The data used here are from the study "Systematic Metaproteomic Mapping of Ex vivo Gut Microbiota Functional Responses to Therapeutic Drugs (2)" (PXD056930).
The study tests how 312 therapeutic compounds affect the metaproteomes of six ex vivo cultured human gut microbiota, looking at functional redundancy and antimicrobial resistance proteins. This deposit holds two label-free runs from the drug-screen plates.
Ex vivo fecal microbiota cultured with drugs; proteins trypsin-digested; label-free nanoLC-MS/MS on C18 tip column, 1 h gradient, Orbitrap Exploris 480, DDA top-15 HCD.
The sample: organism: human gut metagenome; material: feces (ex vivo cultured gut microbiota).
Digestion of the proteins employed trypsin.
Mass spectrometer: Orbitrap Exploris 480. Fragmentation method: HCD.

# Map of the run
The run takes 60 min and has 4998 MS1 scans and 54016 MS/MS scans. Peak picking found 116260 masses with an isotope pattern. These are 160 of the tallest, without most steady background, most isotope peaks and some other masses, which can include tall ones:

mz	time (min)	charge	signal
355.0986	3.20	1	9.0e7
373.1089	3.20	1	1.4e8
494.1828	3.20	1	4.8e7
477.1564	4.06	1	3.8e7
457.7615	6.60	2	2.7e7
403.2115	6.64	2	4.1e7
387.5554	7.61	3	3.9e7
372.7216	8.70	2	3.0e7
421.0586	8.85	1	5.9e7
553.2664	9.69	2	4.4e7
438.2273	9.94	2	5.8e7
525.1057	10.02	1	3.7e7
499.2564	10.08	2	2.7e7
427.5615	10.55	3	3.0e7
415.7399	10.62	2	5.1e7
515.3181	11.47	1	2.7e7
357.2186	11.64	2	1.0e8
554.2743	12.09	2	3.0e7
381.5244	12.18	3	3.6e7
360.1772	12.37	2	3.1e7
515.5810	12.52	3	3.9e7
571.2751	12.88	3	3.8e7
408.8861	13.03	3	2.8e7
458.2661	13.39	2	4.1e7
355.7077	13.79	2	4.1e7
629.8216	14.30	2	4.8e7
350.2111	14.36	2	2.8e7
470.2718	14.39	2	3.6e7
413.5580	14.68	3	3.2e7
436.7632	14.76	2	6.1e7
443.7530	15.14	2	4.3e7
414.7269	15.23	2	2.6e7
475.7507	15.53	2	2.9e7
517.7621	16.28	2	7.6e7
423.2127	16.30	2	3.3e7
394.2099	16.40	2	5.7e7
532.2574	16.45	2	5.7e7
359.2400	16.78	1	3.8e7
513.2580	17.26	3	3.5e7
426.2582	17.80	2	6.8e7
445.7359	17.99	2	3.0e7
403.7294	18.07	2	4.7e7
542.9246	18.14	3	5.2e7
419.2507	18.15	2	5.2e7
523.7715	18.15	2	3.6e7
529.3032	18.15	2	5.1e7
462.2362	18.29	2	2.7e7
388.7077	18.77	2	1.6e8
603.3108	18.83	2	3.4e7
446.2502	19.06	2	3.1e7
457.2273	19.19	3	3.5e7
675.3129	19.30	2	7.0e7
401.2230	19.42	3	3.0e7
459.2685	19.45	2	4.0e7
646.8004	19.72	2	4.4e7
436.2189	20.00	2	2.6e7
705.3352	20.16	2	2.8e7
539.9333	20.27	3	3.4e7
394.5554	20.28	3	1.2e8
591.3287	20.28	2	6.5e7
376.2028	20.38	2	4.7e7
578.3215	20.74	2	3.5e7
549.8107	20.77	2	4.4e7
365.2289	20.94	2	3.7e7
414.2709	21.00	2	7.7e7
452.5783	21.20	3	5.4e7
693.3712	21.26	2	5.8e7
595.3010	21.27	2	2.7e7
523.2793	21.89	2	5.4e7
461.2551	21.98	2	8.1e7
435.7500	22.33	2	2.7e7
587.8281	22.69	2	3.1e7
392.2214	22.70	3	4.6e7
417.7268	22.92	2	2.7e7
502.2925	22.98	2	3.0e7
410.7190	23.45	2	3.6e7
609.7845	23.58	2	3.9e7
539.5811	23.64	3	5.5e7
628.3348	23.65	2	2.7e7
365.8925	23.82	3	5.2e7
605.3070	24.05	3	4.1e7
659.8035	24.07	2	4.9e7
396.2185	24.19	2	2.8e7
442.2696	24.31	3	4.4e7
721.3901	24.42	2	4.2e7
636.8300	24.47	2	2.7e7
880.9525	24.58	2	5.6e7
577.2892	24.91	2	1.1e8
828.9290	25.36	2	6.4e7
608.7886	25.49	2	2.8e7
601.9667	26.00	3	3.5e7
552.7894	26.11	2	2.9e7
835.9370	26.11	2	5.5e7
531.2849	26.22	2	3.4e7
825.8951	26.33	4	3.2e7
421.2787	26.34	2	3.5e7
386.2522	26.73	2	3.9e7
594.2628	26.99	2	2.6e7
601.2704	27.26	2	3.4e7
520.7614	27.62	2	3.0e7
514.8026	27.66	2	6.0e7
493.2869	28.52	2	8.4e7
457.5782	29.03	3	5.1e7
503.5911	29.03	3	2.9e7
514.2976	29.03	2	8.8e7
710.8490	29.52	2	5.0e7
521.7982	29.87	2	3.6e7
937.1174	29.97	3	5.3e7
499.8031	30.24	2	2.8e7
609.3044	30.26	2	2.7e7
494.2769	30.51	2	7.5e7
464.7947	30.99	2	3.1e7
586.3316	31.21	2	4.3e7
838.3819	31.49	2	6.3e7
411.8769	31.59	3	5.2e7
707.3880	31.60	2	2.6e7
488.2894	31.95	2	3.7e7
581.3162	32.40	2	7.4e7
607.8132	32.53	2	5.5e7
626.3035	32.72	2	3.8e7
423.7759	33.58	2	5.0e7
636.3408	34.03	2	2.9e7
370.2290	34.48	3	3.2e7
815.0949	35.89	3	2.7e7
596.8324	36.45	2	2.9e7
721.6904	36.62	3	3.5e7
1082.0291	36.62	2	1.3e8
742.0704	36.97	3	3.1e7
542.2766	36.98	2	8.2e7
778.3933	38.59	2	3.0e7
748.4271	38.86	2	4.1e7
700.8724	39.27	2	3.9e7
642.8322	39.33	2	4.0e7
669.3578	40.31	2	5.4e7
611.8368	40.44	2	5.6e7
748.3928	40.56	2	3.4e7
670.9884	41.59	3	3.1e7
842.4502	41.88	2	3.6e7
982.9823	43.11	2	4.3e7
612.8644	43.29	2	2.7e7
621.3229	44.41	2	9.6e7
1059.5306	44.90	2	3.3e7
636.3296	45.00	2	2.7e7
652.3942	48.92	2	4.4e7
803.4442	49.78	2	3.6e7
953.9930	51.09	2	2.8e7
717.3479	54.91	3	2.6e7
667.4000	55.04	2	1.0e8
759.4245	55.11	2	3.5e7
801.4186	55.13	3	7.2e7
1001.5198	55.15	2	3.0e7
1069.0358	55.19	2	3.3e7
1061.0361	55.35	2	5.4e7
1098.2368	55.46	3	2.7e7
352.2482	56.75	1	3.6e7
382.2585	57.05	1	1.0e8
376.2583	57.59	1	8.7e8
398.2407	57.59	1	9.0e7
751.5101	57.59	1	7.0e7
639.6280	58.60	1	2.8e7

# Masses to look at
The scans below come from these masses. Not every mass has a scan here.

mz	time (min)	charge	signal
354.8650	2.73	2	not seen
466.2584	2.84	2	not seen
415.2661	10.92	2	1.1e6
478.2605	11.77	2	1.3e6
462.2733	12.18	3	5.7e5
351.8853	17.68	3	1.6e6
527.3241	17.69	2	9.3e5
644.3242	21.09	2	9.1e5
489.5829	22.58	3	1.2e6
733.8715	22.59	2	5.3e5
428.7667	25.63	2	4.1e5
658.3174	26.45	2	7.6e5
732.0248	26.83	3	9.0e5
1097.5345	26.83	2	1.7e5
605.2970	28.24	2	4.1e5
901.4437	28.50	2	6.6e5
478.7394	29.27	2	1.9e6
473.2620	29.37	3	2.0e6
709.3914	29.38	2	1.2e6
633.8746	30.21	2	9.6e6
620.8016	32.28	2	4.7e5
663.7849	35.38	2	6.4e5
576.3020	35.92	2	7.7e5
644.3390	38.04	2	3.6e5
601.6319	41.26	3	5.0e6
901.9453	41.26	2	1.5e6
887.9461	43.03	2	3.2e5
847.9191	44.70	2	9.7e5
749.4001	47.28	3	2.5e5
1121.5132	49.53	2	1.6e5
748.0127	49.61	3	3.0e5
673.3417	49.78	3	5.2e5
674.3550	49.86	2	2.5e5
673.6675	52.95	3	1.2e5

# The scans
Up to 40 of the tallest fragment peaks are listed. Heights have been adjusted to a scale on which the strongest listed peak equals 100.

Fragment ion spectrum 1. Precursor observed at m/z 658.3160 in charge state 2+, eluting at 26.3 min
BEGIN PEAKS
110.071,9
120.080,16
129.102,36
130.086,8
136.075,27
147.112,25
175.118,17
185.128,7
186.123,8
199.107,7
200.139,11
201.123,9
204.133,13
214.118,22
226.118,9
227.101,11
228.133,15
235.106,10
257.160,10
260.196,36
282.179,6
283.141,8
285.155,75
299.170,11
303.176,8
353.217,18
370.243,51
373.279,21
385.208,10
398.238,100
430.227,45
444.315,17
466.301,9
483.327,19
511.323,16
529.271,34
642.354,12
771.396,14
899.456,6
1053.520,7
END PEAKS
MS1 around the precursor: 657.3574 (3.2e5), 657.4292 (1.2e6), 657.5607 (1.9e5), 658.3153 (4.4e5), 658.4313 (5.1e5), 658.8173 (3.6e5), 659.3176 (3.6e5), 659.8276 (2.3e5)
Annotation: 529.271 y4; 175.118 y1; 120.080 immonium F; 771.396 y6; 642.354 y5; 235.106 a2; 303.176 y2; 1053.520 y9; 899.456 y7
Peptide: DFGPQEIPEQR [confident]

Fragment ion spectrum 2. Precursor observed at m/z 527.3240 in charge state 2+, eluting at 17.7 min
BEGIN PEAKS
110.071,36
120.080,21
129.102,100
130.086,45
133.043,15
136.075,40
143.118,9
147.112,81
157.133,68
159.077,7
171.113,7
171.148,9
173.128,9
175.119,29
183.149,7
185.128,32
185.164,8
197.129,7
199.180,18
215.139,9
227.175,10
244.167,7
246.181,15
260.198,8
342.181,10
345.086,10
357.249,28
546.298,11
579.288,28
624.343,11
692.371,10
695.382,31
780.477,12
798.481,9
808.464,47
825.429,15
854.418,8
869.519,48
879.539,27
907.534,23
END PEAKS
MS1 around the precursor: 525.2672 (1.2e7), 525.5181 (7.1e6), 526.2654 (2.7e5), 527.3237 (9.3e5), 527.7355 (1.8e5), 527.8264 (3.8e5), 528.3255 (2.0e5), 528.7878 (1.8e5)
Annotation: 129.102 y1-H2O; 147.112 y1; 157.133 a2; 869.519 y8; 808.464 b8; 130.086 y1-NH3; 185.128 b2; 695.382 b7; 879.539 a9; 907.534 b9; 246.181 y2; 780.477 y7-H2O; 798.481 y7
Peptide: ALAGRPELVK [confident]

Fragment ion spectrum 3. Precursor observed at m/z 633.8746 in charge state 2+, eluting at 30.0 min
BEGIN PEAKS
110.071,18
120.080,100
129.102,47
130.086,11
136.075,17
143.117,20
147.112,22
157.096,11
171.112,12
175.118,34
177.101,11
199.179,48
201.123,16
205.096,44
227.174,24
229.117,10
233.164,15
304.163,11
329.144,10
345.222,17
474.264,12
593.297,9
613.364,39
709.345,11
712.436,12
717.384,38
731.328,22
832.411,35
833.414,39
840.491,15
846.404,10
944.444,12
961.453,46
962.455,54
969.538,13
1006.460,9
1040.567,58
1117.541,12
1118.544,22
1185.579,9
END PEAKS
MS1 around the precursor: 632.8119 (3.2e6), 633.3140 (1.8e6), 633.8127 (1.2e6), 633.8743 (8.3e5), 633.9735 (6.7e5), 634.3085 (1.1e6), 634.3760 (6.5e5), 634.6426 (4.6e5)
Annotation: 1040.567 y9; 199.179 a2; 613.364 y5; 175.118 y1; 227.174 b2; 840.491 y7; 969.538 y8; 712.436 y6; 304.163 y2; 329.144 internal AEQ
Peptide: IIAEQVPVIER [confident]
Further peaks fit a co-eluting peptide: FGVEDGSVEGLR (2+, m/z 632.81): 205.096 b2; 345.222 y3; 474.264 y4; 717.384 y7; 832.411 y8; 961.453 y9; 1117.541 y11

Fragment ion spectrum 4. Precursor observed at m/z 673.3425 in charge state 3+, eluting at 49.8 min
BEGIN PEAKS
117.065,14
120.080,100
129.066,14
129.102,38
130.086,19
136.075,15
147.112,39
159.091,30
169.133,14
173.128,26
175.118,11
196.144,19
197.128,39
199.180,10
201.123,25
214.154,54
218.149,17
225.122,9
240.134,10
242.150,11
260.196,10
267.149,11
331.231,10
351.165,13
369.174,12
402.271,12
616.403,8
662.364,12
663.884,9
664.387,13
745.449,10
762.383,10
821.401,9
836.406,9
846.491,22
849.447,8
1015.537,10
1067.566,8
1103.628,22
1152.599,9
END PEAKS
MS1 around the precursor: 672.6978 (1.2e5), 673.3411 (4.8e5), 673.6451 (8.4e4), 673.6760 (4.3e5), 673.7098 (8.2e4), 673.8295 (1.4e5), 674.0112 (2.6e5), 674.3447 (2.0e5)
Annotation: 120.080 immonium F; 147.112 y1; 129.102 y1-H2O; 159.091 immonium W; 173.128 a2; 201.123 b2; 130.086 y1-NH3; 218.149 y2; 762.383 y13^2+; 1015.537 y9; 1152.599 y10
Peptide: LSFFWNAHNNVLEEVAK [probable]

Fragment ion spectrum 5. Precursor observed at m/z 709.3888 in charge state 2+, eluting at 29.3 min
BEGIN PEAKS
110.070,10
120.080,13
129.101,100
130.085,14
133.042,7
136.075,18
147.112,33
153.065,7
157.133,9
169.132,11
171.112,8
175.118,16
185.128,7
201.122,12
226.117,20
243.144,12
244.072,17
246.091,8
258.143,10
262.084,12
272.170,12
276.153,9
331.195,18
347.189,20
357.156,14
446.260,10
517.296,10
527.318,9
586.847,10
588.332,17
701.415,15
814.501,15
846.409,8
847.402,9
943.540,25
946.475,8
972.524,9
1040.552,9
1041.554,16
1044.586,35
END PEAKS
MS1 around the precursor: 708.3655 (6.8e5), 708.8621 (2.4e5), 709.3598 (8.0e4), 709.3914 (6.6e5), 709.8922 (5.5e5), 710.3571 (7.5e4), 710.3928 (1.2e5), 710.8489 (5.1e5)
Annotation: 129.101 y1-H2O; 1044.586 y10; 147.112 y1; 943.540 y9; 347.189 y3; 588.332 y6; 701.415 y7; 814.501 y8; 357.156 b3-NH3; 130.085 y1-NH3; 243.144 internal NK; 258.143 y2-H2O; 586.847 y11^2+; 517.296 y5; 446.260 y4; 972.524 b9; 157.133 internal IA-CO; 276.153 y2; 171.112 internal AV; 246.091 b2; 185.128 internal IA
Peptide: MNKTELIAAVAEK [confident]

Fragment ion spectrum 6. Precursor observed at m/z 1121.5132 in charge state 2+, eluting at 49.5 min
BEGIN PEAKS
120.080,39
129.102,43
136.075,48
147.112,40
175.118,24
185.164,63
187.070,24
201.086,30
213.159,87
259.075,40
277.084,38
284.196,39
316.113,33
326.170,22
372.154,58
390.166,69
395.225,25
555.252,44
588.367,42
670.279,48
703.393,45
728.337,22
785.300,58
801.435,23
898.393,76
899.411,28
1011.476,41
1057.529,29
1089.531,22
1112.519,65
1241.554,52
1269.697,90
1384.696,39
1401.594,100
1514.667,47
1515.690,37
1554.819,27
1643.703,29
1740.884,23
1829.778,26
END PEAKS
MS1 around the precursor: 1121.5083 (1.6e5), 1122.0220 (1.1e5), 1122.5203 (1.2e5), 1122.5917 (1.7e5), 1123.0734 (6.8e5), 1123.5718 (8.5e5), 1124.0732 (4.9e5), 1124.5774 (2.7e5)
Annotation: 1401.594 y11; 213.159 b2; 898.393 y7; 1112.519 y9; 185.164 a2; 785.300 y6; 1241.554 y10; 670.279 y5; 1514.667 y12; 555.252 y4; 129.102 y1-H2O; 1011.476 y8; 147.112 y1; 120.080 immonium F; 284.196 b3; 316.113 internal EGE; 201.086 internal AE; 1643.703 y13; 1829.778 y15; 395.225 y3; 187.070 internal EG; 728.337 b7
Peptide: VLAEGEELC(cam)ETLLDDC(cam)FTK [confident]

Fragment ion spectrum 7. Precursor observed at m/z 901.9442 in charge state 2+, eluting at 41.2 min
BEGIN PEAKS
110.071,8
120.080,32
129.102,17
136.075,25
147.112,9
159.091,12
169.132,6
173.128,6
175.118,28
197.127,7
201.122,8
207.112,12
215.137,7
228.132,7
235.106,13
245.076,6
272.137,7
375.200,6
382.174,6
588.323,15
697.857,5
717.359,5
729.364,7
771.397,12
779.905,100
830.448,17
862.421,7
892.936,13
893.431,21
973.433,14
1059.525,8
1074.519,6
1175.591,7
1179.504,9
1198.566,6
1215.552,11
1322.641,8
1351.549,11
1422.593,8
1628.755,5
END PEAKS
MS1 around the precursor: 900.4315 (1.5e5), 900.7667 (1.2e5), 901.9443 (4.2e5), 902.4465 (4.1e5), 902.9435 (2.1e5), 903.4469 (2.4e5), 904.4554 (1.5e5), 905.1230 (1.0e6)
Annotation: 779.905 y12^2+; 120.080 immonium F; 175.118 y1; 893.431 parent-NH3^2+; 830.448 y6; 588.323 y4; 973.433 b8; 892.936 parent-H2O^2+; 159.091 immonium W; 771.397 y12-NH3^2+; 1215.552 b10; 1059.525 y8; 228.132 internal LN; 197.127 internal PV; 272.137 y2-NH3; 245.076 b2; 169.132 internal PV-CO; 1628.755 b13; 717.359 y5; 697.857 y11-NH3^2+
Peptide: EDFPVRNDIEWLNR [probable]

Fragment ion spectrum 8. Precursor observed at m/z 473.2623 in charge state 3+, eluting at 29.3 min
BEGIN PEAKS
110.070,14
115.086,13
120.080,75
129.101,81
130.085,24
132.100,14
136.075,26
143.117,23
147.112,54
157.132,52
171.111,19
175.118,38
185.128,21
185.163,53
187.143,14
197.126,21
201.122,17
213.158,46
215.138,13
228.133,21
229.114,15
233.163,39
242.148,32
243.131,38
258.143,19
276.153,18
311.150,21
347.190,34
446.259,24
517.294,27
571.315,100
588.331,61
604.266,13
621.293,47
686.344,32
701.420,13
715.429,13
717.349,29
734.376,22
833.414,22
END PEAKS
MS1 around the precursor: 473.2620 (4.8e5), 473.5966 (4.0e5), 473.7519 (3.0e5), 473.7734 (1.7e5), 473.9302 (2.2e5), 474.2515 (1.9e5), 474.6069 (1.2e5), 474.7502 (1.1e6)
Same neutral mass as scan 5, at another charge and at about the same time. Recurring here: that scan's y1, y2, y3, y4, y5, y6 and y7.
Annotation: 129.101 y1-H2O; 588.331 y6; 147.112 y1; 347.190 y3; 242.148 internal AAV; 717.349 b6; 517.294 y5; 130.085 y1-NH3; 446.259 y4; 258.143 y2-H2O; 276.153 y2; 229.114 b4-H2O^2+; 701.420 y7; 604.266 b5
Peptide: MNKTELIAAVAEK [confident]

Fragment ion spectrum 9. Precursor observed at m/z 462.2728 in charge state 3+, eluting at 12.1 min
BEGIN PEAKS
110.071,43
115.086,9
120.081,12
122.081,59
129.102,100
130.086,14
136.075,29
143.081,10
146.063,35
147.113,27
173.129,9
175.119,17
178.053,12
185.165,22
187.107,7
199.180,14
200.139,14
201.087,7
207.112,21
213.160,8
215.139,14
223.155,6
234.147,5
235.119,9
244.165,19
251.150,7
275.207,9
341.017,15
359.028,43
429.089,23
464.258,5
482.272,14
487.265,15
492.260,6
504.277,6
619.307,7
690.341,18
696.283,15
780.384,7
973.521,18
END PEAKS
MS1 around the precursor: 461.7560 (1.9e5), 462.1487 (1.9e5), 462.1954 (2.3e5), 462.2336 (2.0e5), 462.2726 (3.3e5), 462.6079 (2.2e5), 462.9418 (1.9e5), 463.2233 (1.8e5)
Annotation: 129.102 y1-H2O; 110.071 immonium H; 147.113 y1; 185.165 a2; 973.521 y9; 487.265 y9^2+; 482.272 y4; 130.086 y1-NH3; 213.160 b2; 492.260 internal PGSIH; 464.258 y4-H2O
Peptide: VLAKPGSIHPHTK [probable]

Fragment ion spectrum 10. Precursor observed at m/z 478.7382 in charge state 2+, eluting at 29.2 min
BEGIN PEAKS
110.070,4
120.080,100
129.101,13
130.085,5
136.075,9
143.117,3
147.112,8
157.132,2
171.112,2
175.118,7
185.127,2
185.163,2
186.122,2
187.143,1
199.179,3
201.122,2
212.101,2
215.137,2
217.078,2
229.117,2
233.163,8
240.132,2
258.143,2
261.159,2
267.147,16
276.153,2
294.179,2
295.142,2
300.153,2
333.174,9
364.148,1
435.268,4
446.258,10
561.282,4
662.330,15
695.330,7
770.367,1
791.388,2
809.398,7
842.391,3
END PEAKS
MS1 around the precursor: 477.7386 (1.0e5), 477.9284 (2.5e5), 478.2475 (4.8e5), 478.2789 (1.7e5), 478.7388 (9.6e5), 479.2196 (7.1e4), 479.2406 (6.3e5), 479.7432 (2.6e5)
Annotation: 120.080 immonium F; 267.147 a2; 662.330 y6; 129.101 y1-H2O; 446.258 y4; 333.174 y3; 147.112 y1; 809.398 y7; 130.085 y1-NH3; 561.282 y5; 143.117 internal LG-CO; 258.143 y2-H2O; 276.153 y2; 791.388 y7-H2O; 171.112 internal LG; 295.142 b2; 201.122 internal DL-CO; 229.117 internal DL; 300.153 internal LGE; 217.078 internal TD; 364.148 internal FTD
Peptide: FFTDLGEK [confident]

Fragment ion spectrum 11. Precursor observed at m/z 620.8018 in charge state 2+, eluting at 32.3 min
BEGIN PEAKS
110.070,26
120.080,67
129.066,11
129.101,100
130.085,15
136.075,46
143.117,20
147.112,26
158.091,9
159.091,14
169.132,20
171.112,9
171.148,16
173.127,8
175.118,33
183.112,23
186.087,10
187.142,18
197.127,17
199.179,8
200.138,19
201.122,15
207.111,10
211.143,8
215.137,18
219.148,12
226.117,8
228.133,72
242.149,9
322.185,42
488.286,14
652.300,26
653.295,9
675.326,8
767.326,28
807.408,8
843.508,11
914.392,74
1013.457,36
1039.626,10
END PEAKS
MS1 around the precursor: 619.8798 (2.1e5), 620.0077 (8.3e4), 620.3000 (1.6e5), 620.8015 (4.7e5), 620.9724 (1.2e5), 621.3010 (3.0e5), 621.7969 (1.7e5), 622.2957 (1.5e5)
Annotation: 914.392 y7; 228.133 b3; 120.080 immonium F; 322.185 y2; 1013.457 y8; 175.118 y1; 767.326 y6; 652.300 y5; 143.117 internal AV-CO; 200.138 a3; 129.066 b2; 171.112 internal AV; 158.091 y1-NH3
Peptide: GAVVFDNTDFR [confident]

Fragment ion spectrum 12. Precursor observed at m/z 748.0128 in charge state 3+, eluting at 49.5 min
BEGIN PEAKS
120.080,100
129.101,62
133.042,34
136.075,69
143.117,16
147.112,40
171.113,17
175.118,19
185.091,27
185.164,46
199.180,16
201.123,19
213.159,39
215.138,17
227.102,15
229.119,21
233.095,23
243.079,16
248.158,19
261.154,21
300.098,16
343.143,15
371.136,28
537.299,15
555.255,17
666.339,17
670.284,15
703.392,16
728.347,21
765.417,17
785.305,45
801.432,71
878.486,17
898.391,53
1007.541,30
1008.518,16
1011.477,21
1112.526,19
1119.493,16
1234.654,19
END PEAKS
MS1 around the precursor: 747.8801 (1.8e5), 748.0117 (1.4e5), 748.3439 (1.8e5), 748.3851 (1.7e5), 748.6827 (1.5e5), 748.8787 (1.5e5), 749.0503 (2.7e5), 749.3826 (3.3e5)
Same neutral mass as scan 6, in a different charge state and at about the same time. Shared peaks include scan 6's b7, y1, y4, y5, y6, y7, y8 and y9.
Annotation: 120.080 immonium F; 129.101 y1-H2O; 898.391 y7; 185.164 a2; 785.305 y6; 147.112 y1; 213.159 b2; 133.042 immonium C(cam); 728.347 b7; 1011.477 y8; 1112.526 y9; 248.158 y2; 555.255 y4; 670.284 y5
Peptide: VLAEGEELC(cam)ETLLDDC(cam)FTK [confident]
Further peaks fit a co-eluting peptide: EMGAVELVEYLNK (2+, m/z 747.88): 261.154 y2; 537.299 y4; 666.339 y5; 1007.541 y8; 1234.654 y11

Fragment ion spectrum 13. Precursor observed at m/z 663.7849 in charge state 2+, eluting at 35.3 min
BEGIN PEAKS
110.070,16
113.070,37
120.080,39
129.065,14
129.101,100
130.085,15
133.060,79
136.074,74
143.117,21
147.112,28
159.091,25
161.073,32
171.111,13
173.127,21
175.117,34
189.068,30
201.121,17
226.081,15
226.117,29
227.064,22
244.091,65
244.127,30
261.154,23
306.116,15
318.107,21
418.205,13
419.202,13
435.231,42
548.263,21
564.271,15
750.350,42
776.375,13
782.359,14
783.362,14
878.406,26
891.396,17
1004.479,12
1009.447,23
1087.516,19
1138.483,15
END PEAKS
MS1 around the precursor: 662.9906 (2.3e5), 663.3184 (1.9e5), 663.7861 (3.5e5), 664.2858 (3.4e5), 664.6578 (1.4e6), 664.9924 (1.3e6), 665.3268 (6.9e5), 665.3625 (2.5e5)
Annotation: 136.074 immonium Y; 435.231 y3; 750.350 y5; 175.117 y1; 161.073 a2; 189.068 b2; 878.406 y6; 159.091 immonium W; 1009.447 y7; 318.107 b3; 1138.483 y8; 564.271 y4; 418.205 y3-NH3
Peptide: GMEMQWEPYR [confident]
Further peaks fit a co-eluting peptide: DQAGIDKIM(ox)IDLDGTENK (3+, m/z 664.66): 147.112 y1; 244.091 b2; 261.154 y2; 548.263 y5; 776.375 y7; 891.396 y8; 1004.479 y9

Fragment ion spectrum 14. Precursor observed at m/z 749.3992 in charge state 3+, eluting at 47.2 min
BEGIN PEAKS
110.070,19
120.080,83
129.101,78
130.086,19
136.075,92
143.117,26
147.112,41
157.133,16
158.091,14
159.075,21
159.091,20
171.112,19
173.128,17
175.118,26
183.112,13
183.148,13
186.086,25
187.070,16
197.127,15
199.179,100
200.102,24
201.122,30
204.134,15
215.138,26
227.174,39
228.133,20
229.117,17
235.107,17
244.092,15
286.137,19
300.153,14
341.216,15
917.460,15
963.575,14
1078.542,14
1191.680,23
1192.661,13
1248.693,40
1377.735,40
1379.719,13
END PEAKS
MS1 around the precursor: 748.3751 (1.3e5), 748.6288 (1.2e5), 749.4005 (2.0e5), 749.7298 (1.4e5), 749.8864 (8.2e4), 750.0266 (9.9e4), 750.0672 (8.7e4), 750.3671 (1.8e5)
Annotation: 199.179 a2; 136.075 immonium Y; 129.101 y1-H2O; 147.112 y1; 1248.693 y11; 1377.735 y12; 227.174 b2; 1191.680 y10; 130.086 y1-NH3; 286.137 internal DAV; 244.092 internal ADG; 341.216 b3; 300.153 internal AVE; 963.575 y8
Peptide: LLNADGDAVEGPMAD(me)LYVLKK [unlikely]; alternatively LLNADGDAVEGPMADLYVLK(me)K [unlikely]

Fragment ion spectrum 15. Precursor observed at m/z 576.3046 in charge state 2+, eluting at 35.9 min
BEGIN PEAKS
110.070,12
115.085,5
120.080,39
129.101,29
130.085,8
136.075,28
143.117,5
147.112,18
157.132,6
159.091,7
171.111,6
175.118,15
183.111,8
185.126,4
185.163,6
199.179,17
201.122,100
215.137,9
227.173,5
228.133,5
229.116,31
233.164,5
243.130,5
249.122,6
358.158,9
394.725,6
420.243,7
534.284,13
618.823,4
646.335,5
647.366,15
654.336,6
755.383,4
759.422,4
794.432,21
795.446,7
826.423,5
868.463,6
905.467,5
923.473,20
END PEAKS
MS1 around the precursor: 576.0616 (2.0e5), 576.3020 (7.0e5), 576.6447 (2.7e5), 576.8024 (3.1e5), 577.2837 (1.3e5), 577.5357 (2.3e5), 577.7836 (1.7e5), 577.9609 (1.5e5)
Annotation: 201.122 a2; 120.080 immonium F; 229.116 b2; 129.101 y1-H2O; 794.432 y7; 923.473 y8; 147.112 y1; 647.366 y6; 534.284 y5; 358.158 b3; 215.137 internal LE-CO; 130.085 y1-NH3; 420.243 y4; 243.130 internal LE; 228.133 internal LN; 905.467 y8-H2O
Peptide: DLEFLNSSVK [probable]

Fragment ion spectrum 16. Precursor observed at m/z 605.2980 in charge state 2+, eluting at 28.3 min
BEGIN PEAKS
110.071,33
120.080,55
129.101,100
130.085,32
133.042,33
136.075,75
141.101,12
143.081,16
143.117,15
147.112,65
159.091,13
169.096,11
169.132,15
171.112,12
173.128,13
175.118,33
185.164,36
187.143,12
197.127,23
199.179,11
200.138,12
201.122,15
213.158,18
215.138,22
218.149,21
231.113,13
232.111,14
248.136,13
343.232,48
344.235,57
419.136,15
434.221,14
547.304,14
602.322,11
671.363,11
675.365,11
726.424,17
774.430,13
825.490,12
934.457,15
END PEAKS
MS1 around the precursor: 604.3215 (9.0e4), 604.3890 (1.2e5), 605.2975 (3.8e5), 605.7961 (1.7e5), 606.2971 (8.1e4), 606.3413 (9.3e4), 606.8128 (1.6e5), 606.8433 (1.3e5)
Annotation: 129.101 y1-H2O; 147.112 y1; 120.080 immonium F; 133.042 immonium C(cam); 130.085 y1-NH3; 218.149 y2; 201.122 y2-NH3; 419.136 b3-NH3; 934.457 y8; 434.221 y4; 547.304 y5; 248.136 a2; 774.430 y7; 200.138 y2-H2O; 675.365 y6
Peptide: QFC(cam)VQLSEAK [confident]

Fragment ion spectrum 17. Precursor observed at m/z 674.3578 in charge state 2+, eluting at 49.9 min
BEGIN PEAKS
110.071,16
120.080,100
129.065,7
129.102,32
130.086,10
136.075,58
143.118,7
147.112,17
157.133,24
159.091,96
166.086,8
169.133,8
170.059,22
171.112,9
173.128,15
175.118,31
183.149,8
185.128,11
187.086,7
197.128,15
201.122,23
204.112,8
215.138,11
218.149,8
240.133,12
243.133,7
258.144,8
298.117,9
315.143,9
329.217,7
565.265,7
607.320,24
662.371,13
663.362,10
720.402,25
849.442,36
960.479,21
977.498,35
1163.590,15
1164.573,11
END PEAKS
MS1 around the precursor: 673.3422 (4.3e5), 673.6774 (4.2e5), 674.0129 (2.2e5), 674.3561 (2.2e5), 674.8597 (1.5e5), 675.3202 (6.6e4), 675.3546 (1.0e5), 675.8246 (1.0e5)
Annotation: 120.080 immonium F; 159.091 immonium W; 849.442 y7; 977.498 y8; 175.118 y1; 720.402 y6; 157.133 a2; 607.320 y5; 960.479 y8-NH3; 1163.590 y9; 185.128 b2; 215.138 internal EL-CO; 171.112 internal LG; 315.143 internal WQ; 243.133 internal EL; 143.118 internal LG-CO
Peptide: ALWQELGFVER [confident]

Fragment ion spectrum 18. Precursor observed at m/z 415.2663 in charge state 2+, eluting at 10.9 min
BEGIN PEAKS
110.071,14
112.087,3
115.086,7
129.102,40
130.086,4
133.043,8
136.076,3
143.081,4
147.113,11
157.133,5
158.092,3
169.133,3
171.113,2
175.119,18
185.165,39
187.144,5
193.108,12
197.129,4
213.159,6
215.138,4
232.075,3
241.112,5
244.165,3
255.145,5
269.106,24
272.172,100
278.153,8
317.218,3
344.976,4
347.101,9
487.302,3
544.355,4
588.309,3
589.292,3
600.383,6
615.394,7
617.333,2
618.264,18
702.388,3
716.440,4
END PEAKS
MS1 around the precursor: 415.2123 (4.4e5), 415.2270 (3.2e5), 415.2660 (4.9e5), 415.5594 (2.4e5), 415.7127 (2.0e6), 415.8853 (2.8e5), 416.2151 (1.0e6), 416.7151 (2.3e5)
Annotation: 175.119 y1; 615.394 y6; 187.144 a2; 215.138 b2; 544.355 y5; 197.129 b2-H2O; 716.440 y7; 158.092 y1-NH3; 112.087 immonium R-NH3
Peptide: LTAALGKR [probable]

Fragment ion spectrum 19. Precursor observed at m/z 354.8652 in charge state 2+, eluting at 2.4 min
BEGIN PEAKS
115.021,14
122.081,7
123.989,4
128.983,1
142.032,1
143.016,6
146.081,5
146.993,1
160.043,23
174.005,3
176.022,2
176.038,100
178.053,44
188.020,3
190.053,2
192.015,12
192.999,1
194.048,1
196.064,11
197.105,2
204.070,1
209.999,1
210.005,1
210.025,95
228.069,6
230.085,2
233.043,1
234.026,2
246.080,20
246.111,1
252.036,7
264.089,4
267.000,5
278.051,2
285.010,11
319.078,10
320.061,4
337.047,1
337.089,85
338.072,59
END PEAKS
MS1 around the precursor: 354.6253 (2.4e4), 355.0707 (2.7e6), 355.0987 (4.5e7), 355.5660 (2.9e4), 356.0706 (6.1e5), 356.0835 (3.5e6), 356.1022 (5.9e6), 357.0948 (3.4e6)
Annotation: no ion series assigned
Peptide: none found

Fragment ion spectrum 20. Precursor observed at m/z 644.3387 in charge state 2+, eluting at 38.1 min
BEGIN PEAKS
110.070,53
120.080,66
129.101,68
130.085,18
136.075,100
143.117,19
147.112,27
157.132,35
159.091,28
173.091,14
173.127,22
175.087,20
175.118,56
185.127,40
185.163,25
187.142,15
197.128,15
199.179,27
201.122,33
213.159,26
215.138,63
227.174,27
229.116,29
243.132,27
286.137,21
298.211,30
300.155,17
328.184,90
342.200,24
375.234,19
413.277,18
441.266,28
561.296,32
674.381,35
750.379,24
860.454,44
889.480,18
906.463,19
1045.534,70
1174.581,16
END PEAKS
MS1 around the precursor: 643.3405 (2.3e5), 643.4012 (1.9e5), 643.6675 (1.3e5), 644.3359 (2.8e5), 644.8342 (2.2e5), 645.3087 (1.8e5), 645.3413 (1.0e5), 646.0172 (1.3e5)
Annotation: 1045.534 y10; 215.138 a2; 175.118 y1; 860.454 y7; 674.381 y6; 561.296 y5; 159.091 immonium W; 243.132 b2; 375.234 y3; 300.155 b3; 1174.581 y11
Peptide: IEGGAWLADTVR [confident]

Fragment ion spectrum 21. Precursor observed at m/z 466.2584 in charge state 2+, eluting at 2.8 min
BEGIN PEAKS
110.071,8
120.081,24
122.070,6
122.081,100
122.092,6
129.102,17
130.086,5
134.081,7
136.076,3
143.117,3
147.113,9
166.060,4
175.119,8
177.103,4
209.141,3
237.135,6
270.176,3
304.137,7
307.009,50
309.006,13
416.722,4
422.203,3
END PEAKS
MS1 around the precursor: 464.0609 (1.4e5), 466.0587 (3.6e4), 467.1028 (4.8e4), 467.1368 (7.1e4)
Annotation: no ion series assigned
Peptide: no confident match

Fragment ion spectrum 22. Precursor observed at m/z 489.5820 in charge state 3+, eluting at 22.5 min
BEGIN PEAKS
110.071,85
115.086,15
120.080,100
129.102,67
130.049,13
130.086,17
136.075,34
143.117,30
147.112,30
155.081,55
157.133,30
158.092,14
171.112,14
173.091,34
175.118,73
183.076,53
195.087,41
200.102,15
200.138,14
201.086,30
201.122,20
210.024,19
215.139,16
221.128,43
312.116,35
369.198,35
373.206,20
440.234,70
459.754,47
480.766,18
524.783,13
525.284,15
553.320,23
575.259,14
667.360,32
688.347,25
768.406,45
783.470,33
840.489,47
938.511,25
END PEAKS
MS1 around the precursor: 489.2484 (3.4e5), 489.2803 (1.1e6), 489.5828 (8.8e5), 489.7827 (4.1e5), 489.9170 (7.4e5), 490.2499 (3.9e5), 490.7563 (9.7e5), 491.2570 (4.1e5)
Annotation: 110.071 immonium H; 175.118 y1; 440.234 y4; 183.076 b2-H2O; 768.406 y7; 195.087 internal GH; 369.198 y3; 312.116 b3-H2O; 173.091 a2; 667.360 y6; 143.117 internal GL-CO; 201.086 b2; 938.511 y9; 553.320 y5; 215.139 internal LT; 200.102 internal AQ; 525.284 y10-H2O^2+ 13C; 171.112 internal GL; 158.092 y1-NH3; 524.783 y10-H2O^2+
Peptide: EAEAQGLTNLAGHR [confident]

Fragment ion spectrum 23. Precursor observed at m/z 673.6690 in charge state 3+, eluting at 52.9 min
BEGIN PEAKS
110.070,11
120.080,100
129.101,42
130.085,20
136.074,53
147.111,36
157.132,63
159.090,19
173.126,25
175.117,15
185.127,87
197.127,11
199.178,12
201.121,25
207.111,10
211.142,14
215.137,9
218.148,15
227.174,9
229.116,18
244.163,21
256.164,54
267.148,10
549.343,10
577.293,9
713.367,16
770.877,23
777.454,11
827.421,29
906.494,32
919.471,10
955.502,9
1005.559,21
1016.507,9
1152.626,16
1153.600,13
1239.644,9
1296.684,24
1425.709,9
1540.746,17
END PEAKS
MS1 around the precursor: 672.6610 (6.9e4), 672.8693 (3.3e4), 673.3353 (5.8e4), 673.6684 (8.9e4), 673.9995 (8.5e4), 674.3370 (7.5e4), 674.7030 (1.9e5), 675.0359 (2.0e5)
Annotation: 120.080 immonium F; 129.101 y1-H2O; 147.111 y1; 173.126 a2; 201.121 b2; 130.085 y1-NH3; 159.090 immonium W; 218.148 y2; 110.070 immonium H; 577.293 y10^2+; 1016.507 y9
Peptide: LSFFWNAHN(deam)NVLEEVAK [possible]; alternatively LSFFWNAHNN(deam)VLEEVAK [unlikely]

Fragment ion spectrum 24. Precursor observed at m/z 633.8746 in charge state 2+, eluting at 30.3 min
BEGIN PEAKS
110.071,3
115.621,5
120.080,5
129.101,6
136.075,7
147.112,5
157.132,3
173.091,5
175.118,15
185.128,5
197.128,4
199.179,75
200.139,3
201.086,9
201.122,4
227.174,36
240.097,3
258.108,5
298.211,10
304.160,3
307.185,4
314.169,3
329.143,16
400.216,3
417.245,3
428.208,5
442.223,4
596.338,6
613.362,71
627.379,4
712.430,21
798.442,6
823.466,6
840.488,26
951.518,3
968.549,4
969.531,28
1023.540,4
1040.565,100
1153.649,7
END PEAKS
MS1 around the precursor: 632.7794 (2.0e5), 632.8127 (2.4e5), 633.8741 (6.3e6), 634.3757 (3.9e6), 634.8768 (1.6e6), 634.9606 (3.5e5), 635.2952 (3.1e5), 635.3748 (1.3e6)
Same precursor as scan 3 and at about the same time. Recurring here: that scan's b2, y1, y2, y5, y6, y7, y8 and y9.
Annotation: 1040.565 y9; 199.179 a2; 613.362 y5; 227.174 b2; 969.531 y8; 840.488 y7; 712.430 y6; 329.143 internal AEQ; 175.118 y1; 298.211 b3; 201.086 internal AE; 1153.649 y10; 596.338 y5-NH3; 823.466 y7-NH3; 428.208 internal AEQV; 258.108 internal EQ; 173.091 internal AE-CO; 185.128 internal IA; 442.223 internal IAEQ; 1023.540 y9-NH3; 197.128 internal VP; 307.185 y5^2+; 417.245 y3; 400.216 y3-NH3; 240.097 internal EQ-H2O; 304.160 y2; 314.169 internal IAE; 157.132 internal IA-CO; 951.518 y8-H2O
Peptide: IIAEQVPVIER [confident]

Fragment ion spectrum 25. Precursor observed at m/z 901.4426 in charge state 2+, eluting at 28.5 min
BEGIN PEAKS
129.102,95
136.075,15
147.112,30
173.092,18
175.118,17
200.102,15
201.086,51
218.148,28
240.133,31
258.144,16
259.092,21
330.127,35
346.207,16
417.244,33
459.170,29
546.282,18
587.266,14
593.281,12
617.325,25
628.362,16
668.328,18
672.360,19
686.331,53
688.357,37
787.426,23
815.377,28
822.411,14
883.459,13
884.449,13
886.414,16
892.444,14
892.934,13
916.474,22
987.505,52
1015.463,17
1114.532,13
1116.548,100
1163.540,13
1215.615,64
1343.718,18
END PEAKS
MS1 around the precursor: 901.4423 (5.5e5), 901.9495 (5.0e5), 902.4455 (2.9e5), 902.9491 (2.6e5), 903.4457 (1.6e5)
Annotation: 1116.548 y11; 129.102 y1-H2O; 1215.615 y12; 686.331 b6; 987.505 y10; 201.086 b2; 688.357 y7; 330.127 b3; 417.244 y4; 240.133 internal EK-H2O; 147.112 y1; 459.170 b4; 218.148 y2; 815.377 b7; 617.325 y6; 787.426 y8; 916.474 y9; 259.092 internal EE; 672.360 y13^2+; 546.282 y5; 1343.718 y13; 173.092 a2; 668.328 b6-H2O; 1015.463 b9; 346.207 y3; 258.144 internal EK; 886.414 b8; 200.102 internal AQ; 587.266 b5; 892.444 parent-H2O^2+; 1114.532 b10; 892.934 parent-NH3^2+; 593.281 b11^2+
Peptide: AEEEKVEAEVAAEAQAK [confident]

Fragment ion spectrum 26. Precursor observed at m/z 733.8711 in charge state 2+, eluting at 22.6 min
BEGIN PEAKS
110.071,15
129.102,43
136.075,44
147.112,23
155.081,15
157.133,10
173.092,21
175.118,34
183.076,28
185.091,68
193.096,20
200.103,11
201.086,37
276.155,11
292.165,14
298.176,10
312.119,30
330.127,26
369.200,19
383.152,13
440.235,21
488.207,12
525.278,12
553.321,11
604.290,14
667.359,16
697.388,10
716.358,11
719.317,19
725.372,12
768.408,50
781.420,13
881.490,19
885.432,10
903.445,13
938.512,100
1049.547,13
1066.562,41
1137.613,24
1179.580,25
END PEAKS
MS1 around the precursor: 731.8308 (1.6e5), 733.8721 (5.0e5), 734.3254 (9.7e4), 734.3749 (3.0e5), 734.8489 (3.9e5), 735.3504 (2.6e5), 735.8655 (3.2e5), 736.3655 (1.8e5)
The same neutral mass as scan 22, in a different charge state and at about the same time. The peaks in common include that scan's b2, y1, y3, y4, y5, y6, y7 and y9.
Annotation: 938.512 y9; 768.408 y7; 1066.562 y10; 201.086 b2; 175.118 y1; 312.119 b3-H2O; 183.076 b2-H2O; 330.127 b3; 1137.613 y11; 440.235 y4; 173.092 a2; 369.200 y3; 881.490 y8; 667.359 y6; 110.071 immonium H; 383.152 b4-H2O; 1049.547 y10-NH3; 525.278 y10-NH3^2+; 200.103 internal AQ; 553.321 y5
Peptide: EAEAQGLTNLAGHR [confident]

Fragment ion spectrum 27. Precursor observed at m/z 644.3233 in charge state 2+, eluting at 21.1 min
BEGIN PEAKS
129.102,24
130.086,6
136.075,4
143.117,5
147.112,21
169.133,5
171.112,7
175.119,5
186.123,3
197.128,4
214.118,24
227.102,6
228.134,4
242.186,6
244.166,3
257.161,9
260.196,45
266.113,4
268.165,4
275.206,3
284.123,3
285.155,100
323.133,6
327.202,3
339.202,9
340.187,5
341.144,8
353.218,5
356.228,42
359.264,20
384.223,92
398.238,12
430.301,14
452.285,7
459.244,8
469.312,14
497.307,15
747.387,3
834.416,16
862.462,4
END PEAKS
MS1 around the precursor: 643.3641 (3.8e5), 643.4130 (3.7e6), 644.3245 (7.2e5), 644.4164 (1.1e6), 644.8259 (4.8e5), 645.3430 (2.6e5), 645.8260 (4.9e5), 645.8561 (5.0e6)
Annotation: 129.102 y1-H2O; 147.112 y1; 834.416 y7; 341.144 b4; 130.086 y1-NH3; 323.133 b4-H2O; 266.113 b3-H2O; 747.387 y6; 275.206 y2; 284.123 b3
Peptide: (pyro)-QATGLSDDELKK [probable]

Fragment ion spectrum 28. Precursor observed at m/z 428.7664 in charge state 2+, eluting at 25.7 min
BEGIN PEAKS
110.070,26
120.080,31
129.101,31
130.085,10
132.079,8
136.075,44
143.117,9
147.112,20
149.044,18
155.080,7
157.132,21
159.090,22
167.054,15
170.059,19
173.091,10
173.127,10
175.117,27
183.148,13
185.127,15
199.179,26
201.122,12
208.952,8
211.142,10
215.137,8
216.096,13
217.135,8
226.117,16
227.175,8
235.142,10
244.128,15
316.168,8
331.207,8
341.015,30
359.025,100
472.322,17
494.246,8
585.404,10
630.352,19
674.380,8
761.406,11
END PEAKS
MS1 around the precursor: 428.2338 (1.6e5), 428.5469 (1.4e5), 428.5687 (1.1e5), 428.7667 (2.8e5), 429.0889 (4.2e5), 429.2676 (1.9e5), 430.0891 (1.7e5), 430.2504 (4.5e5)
Annotation: no ion series assigned
Peptide: no reliable match

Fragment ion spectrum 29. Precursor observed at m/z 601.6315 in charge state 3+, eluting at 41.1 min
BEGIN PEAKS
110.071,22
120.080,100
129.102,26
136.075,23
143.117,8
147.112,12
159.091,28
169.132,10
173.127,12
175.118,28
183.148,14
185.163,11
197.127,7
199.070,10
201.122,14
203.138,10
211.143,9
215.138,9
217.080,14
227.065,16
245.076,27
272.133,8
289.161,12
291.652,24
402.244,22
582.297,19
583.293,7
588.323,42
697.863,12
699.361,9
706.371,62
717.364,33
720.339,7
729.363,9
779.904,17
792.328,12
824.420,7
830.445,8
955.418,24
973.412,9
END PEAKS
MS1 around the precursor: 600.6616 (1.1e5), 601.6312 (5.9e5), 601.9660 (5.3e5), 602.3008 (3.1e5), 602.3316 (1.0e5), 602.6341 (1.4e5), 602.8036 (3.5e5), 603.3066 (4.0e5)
The same neutral mass as scan 7, at another charge and at about the same time. Shared peaks include that scan's b2, y1, y4, y5, y6 and y12^2+.
Annotation: 120.080 immonium F; 706.371 y11^2+; 588.323 y4; 717.364 y5; 175.118 y1; 159.091 immonium W; 245.076 b2; 955.418 b8-H2O; 402.244 y3; 582.297 internal PVRND; 779.904 y12^2+; 227.065 b2-H2O; 217.080 a2; 289.161 y2; 697.863 y11-NH3^2+; 169.132 internal PV-CO; 272.133 y2-NH3; 830.445 y6; 197.127 internal PV
Peptide: EDFPVRNDIEWLNR [confident]

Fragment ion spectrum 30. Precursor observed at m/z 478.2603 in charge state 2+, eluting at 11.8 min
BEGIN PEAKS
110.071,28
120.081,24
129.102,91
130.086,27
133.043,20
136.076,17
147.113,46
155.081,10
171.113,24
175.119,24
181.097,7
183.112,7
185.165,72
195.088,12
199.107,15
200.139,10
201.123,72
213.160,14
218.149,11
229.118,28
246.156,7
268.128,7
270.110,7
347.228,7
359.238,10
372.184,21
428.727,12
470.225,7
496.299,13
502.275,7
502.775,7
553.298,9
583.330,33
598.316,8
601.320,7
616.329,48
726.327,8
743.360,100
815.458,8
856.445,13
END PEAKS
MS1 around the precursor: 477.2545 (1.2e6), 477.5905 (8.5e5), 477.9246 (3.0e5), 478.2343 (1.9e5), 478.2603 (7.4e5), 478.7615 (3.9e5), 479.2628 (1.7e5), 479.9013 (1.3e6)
Annotation: 743.360 y6; 185.165 a2; 583.330 y5; 110.071 immonium H; 175.119 y1; 372.184 y6^2+; 133.043 immonium C(cam); 213.160 b2; 496.299 y4; 856.445 y7; 428.727 y7^2+; 359.238 y3; 246.156 y2
Peptide: VIC(cam)SHLAR [confident]

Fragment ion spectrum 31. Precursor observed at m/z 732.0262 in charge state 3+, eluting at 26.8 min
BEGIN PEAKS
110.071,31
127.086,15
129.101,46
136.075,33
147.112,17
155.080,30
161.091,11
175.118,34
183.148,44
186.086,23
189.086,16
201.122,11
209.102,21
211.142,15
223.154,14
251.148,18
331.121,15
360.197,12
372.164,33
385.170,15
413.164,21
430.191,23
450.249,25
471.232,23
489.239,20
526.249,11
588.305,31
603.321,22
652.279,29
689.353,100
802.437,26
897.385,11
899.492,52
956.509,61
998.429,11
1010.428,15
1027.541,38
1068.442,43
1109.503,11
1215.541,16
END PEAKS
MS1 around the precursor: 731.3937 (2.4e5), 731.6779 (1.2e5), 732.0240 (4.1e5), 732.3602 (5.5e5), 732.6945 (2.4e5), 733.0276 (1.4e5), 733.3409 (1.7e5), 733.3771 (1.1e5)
Annotation: 689.353 y6; 956.509 y9; 899.492 y8; 183.148 internal PI-CO; 1068.442 b10; 1027.541 y10; 175.118 y1; 136.075 immonium Y; 588.305 y5; 155.080 internal GP; 802.437 y7; 450.249 y8^2+; 186.086 internal NA; 471.232 y4-H2O; 489.239 y4; 189.086 b2; 211.142 internal PI; 127.086 internal GP-CO; 360.197 y3; 201.122 internal TV; 161.091 a2
Peptide: STDTAGKDYEVAGPITVENAR [confident]

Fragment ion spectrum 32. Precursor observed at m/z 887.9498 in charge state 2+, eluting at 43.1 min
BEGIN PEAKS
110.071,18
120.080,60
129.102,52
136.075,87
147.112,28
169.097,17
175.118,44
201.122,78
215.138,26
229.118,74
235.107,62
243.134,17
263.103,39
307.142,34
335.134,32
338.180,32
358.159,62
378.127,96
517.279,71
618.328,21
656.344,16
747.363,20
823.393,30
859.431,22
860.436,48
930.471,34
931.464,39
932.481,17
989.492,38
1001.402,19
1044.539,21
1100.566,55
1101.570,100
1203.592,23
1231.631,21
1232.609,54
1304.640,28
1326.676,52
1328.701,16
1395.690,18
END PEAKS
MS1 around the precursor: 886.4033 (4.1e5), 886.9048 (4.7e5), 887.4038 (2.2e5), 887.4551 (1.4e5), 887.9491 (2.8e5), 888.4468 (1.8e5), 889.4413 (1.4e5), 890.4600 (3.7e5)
Annotation: 201.122 a2; 229.118 b2; 517.279 y4; 358.159 b3; 129.102 y1-H2O; 989.492 y8; 307.142 y2; 1304.640 y11; 147.112 y1; 1203.592 y10; 618.328 y5; 747.363 y6
Peptide: DLELTDVEIETPIC(cam)K [probable]

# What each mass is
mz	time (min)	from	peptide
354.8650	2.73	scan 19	unknown
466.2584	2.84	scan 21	unknown
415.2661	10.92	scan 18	LTAALGKR
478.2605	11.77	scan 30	VIC(cam)SHLAR
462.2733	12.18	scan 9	VLAKPGSIHPHTK
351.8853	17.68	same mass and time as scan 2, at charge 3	ALAGRPELVK
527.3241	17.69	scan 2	ALAGRPELVK
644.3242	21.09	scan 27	(pyro)-QATGLSDDELKK
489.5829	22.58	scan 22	EAEAQGLTNLAGHR
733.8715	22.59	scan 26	EAEAQGLTNLAGHR
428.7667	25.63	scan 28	unknown
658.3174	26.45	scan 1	DFGPQEIPEQR
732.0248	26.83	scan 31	STDTAGKDYEVAGPITVENAR
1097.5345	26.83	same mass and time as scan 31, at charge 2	STDTAGKDYEVAGPITVENAR
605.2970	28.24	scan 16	QFC(cam)VQLSEAK
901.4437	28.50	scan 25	AEEEKVEAEVAAEAQAK
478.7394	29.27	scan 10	FFTDLGEK
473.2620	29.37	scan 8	MNKTELIAAVAEK
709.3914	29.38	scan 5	MNKTELIAAVAEK
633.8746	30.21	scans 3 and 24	IIAEQVPVIER
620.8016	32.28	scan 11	GAVVFDNTDFR
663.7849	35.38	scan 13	GMEMQWEPYR
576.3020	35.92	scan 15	DLEFLNSSVK
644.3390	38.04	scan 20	IEGGAWLADTVR
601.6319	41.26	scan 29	EDFPVRNDIEWLNR
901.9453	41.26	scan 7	EDFPVRNDIEWLNR
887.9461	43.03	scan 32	DLELTDVEIETPIC(cam)K
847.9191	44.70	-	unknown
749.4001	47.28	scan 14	LLNADGDAVEGPMAD(me)LYVLKK (only a guess)
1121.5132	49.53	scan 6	VLAEGEELC(cam)ETLLDDC(cam)FTK
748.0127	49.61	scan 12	VLAEGEELC(cam)ETLLDDC(cam)FTK
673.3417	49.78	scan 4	LSFFWNAHNNVLEEVAK
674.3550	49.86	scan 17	ALWQELGFVER
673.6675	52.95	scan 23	LSFFWNAHN(deam)NVLEEVAK (only a guess)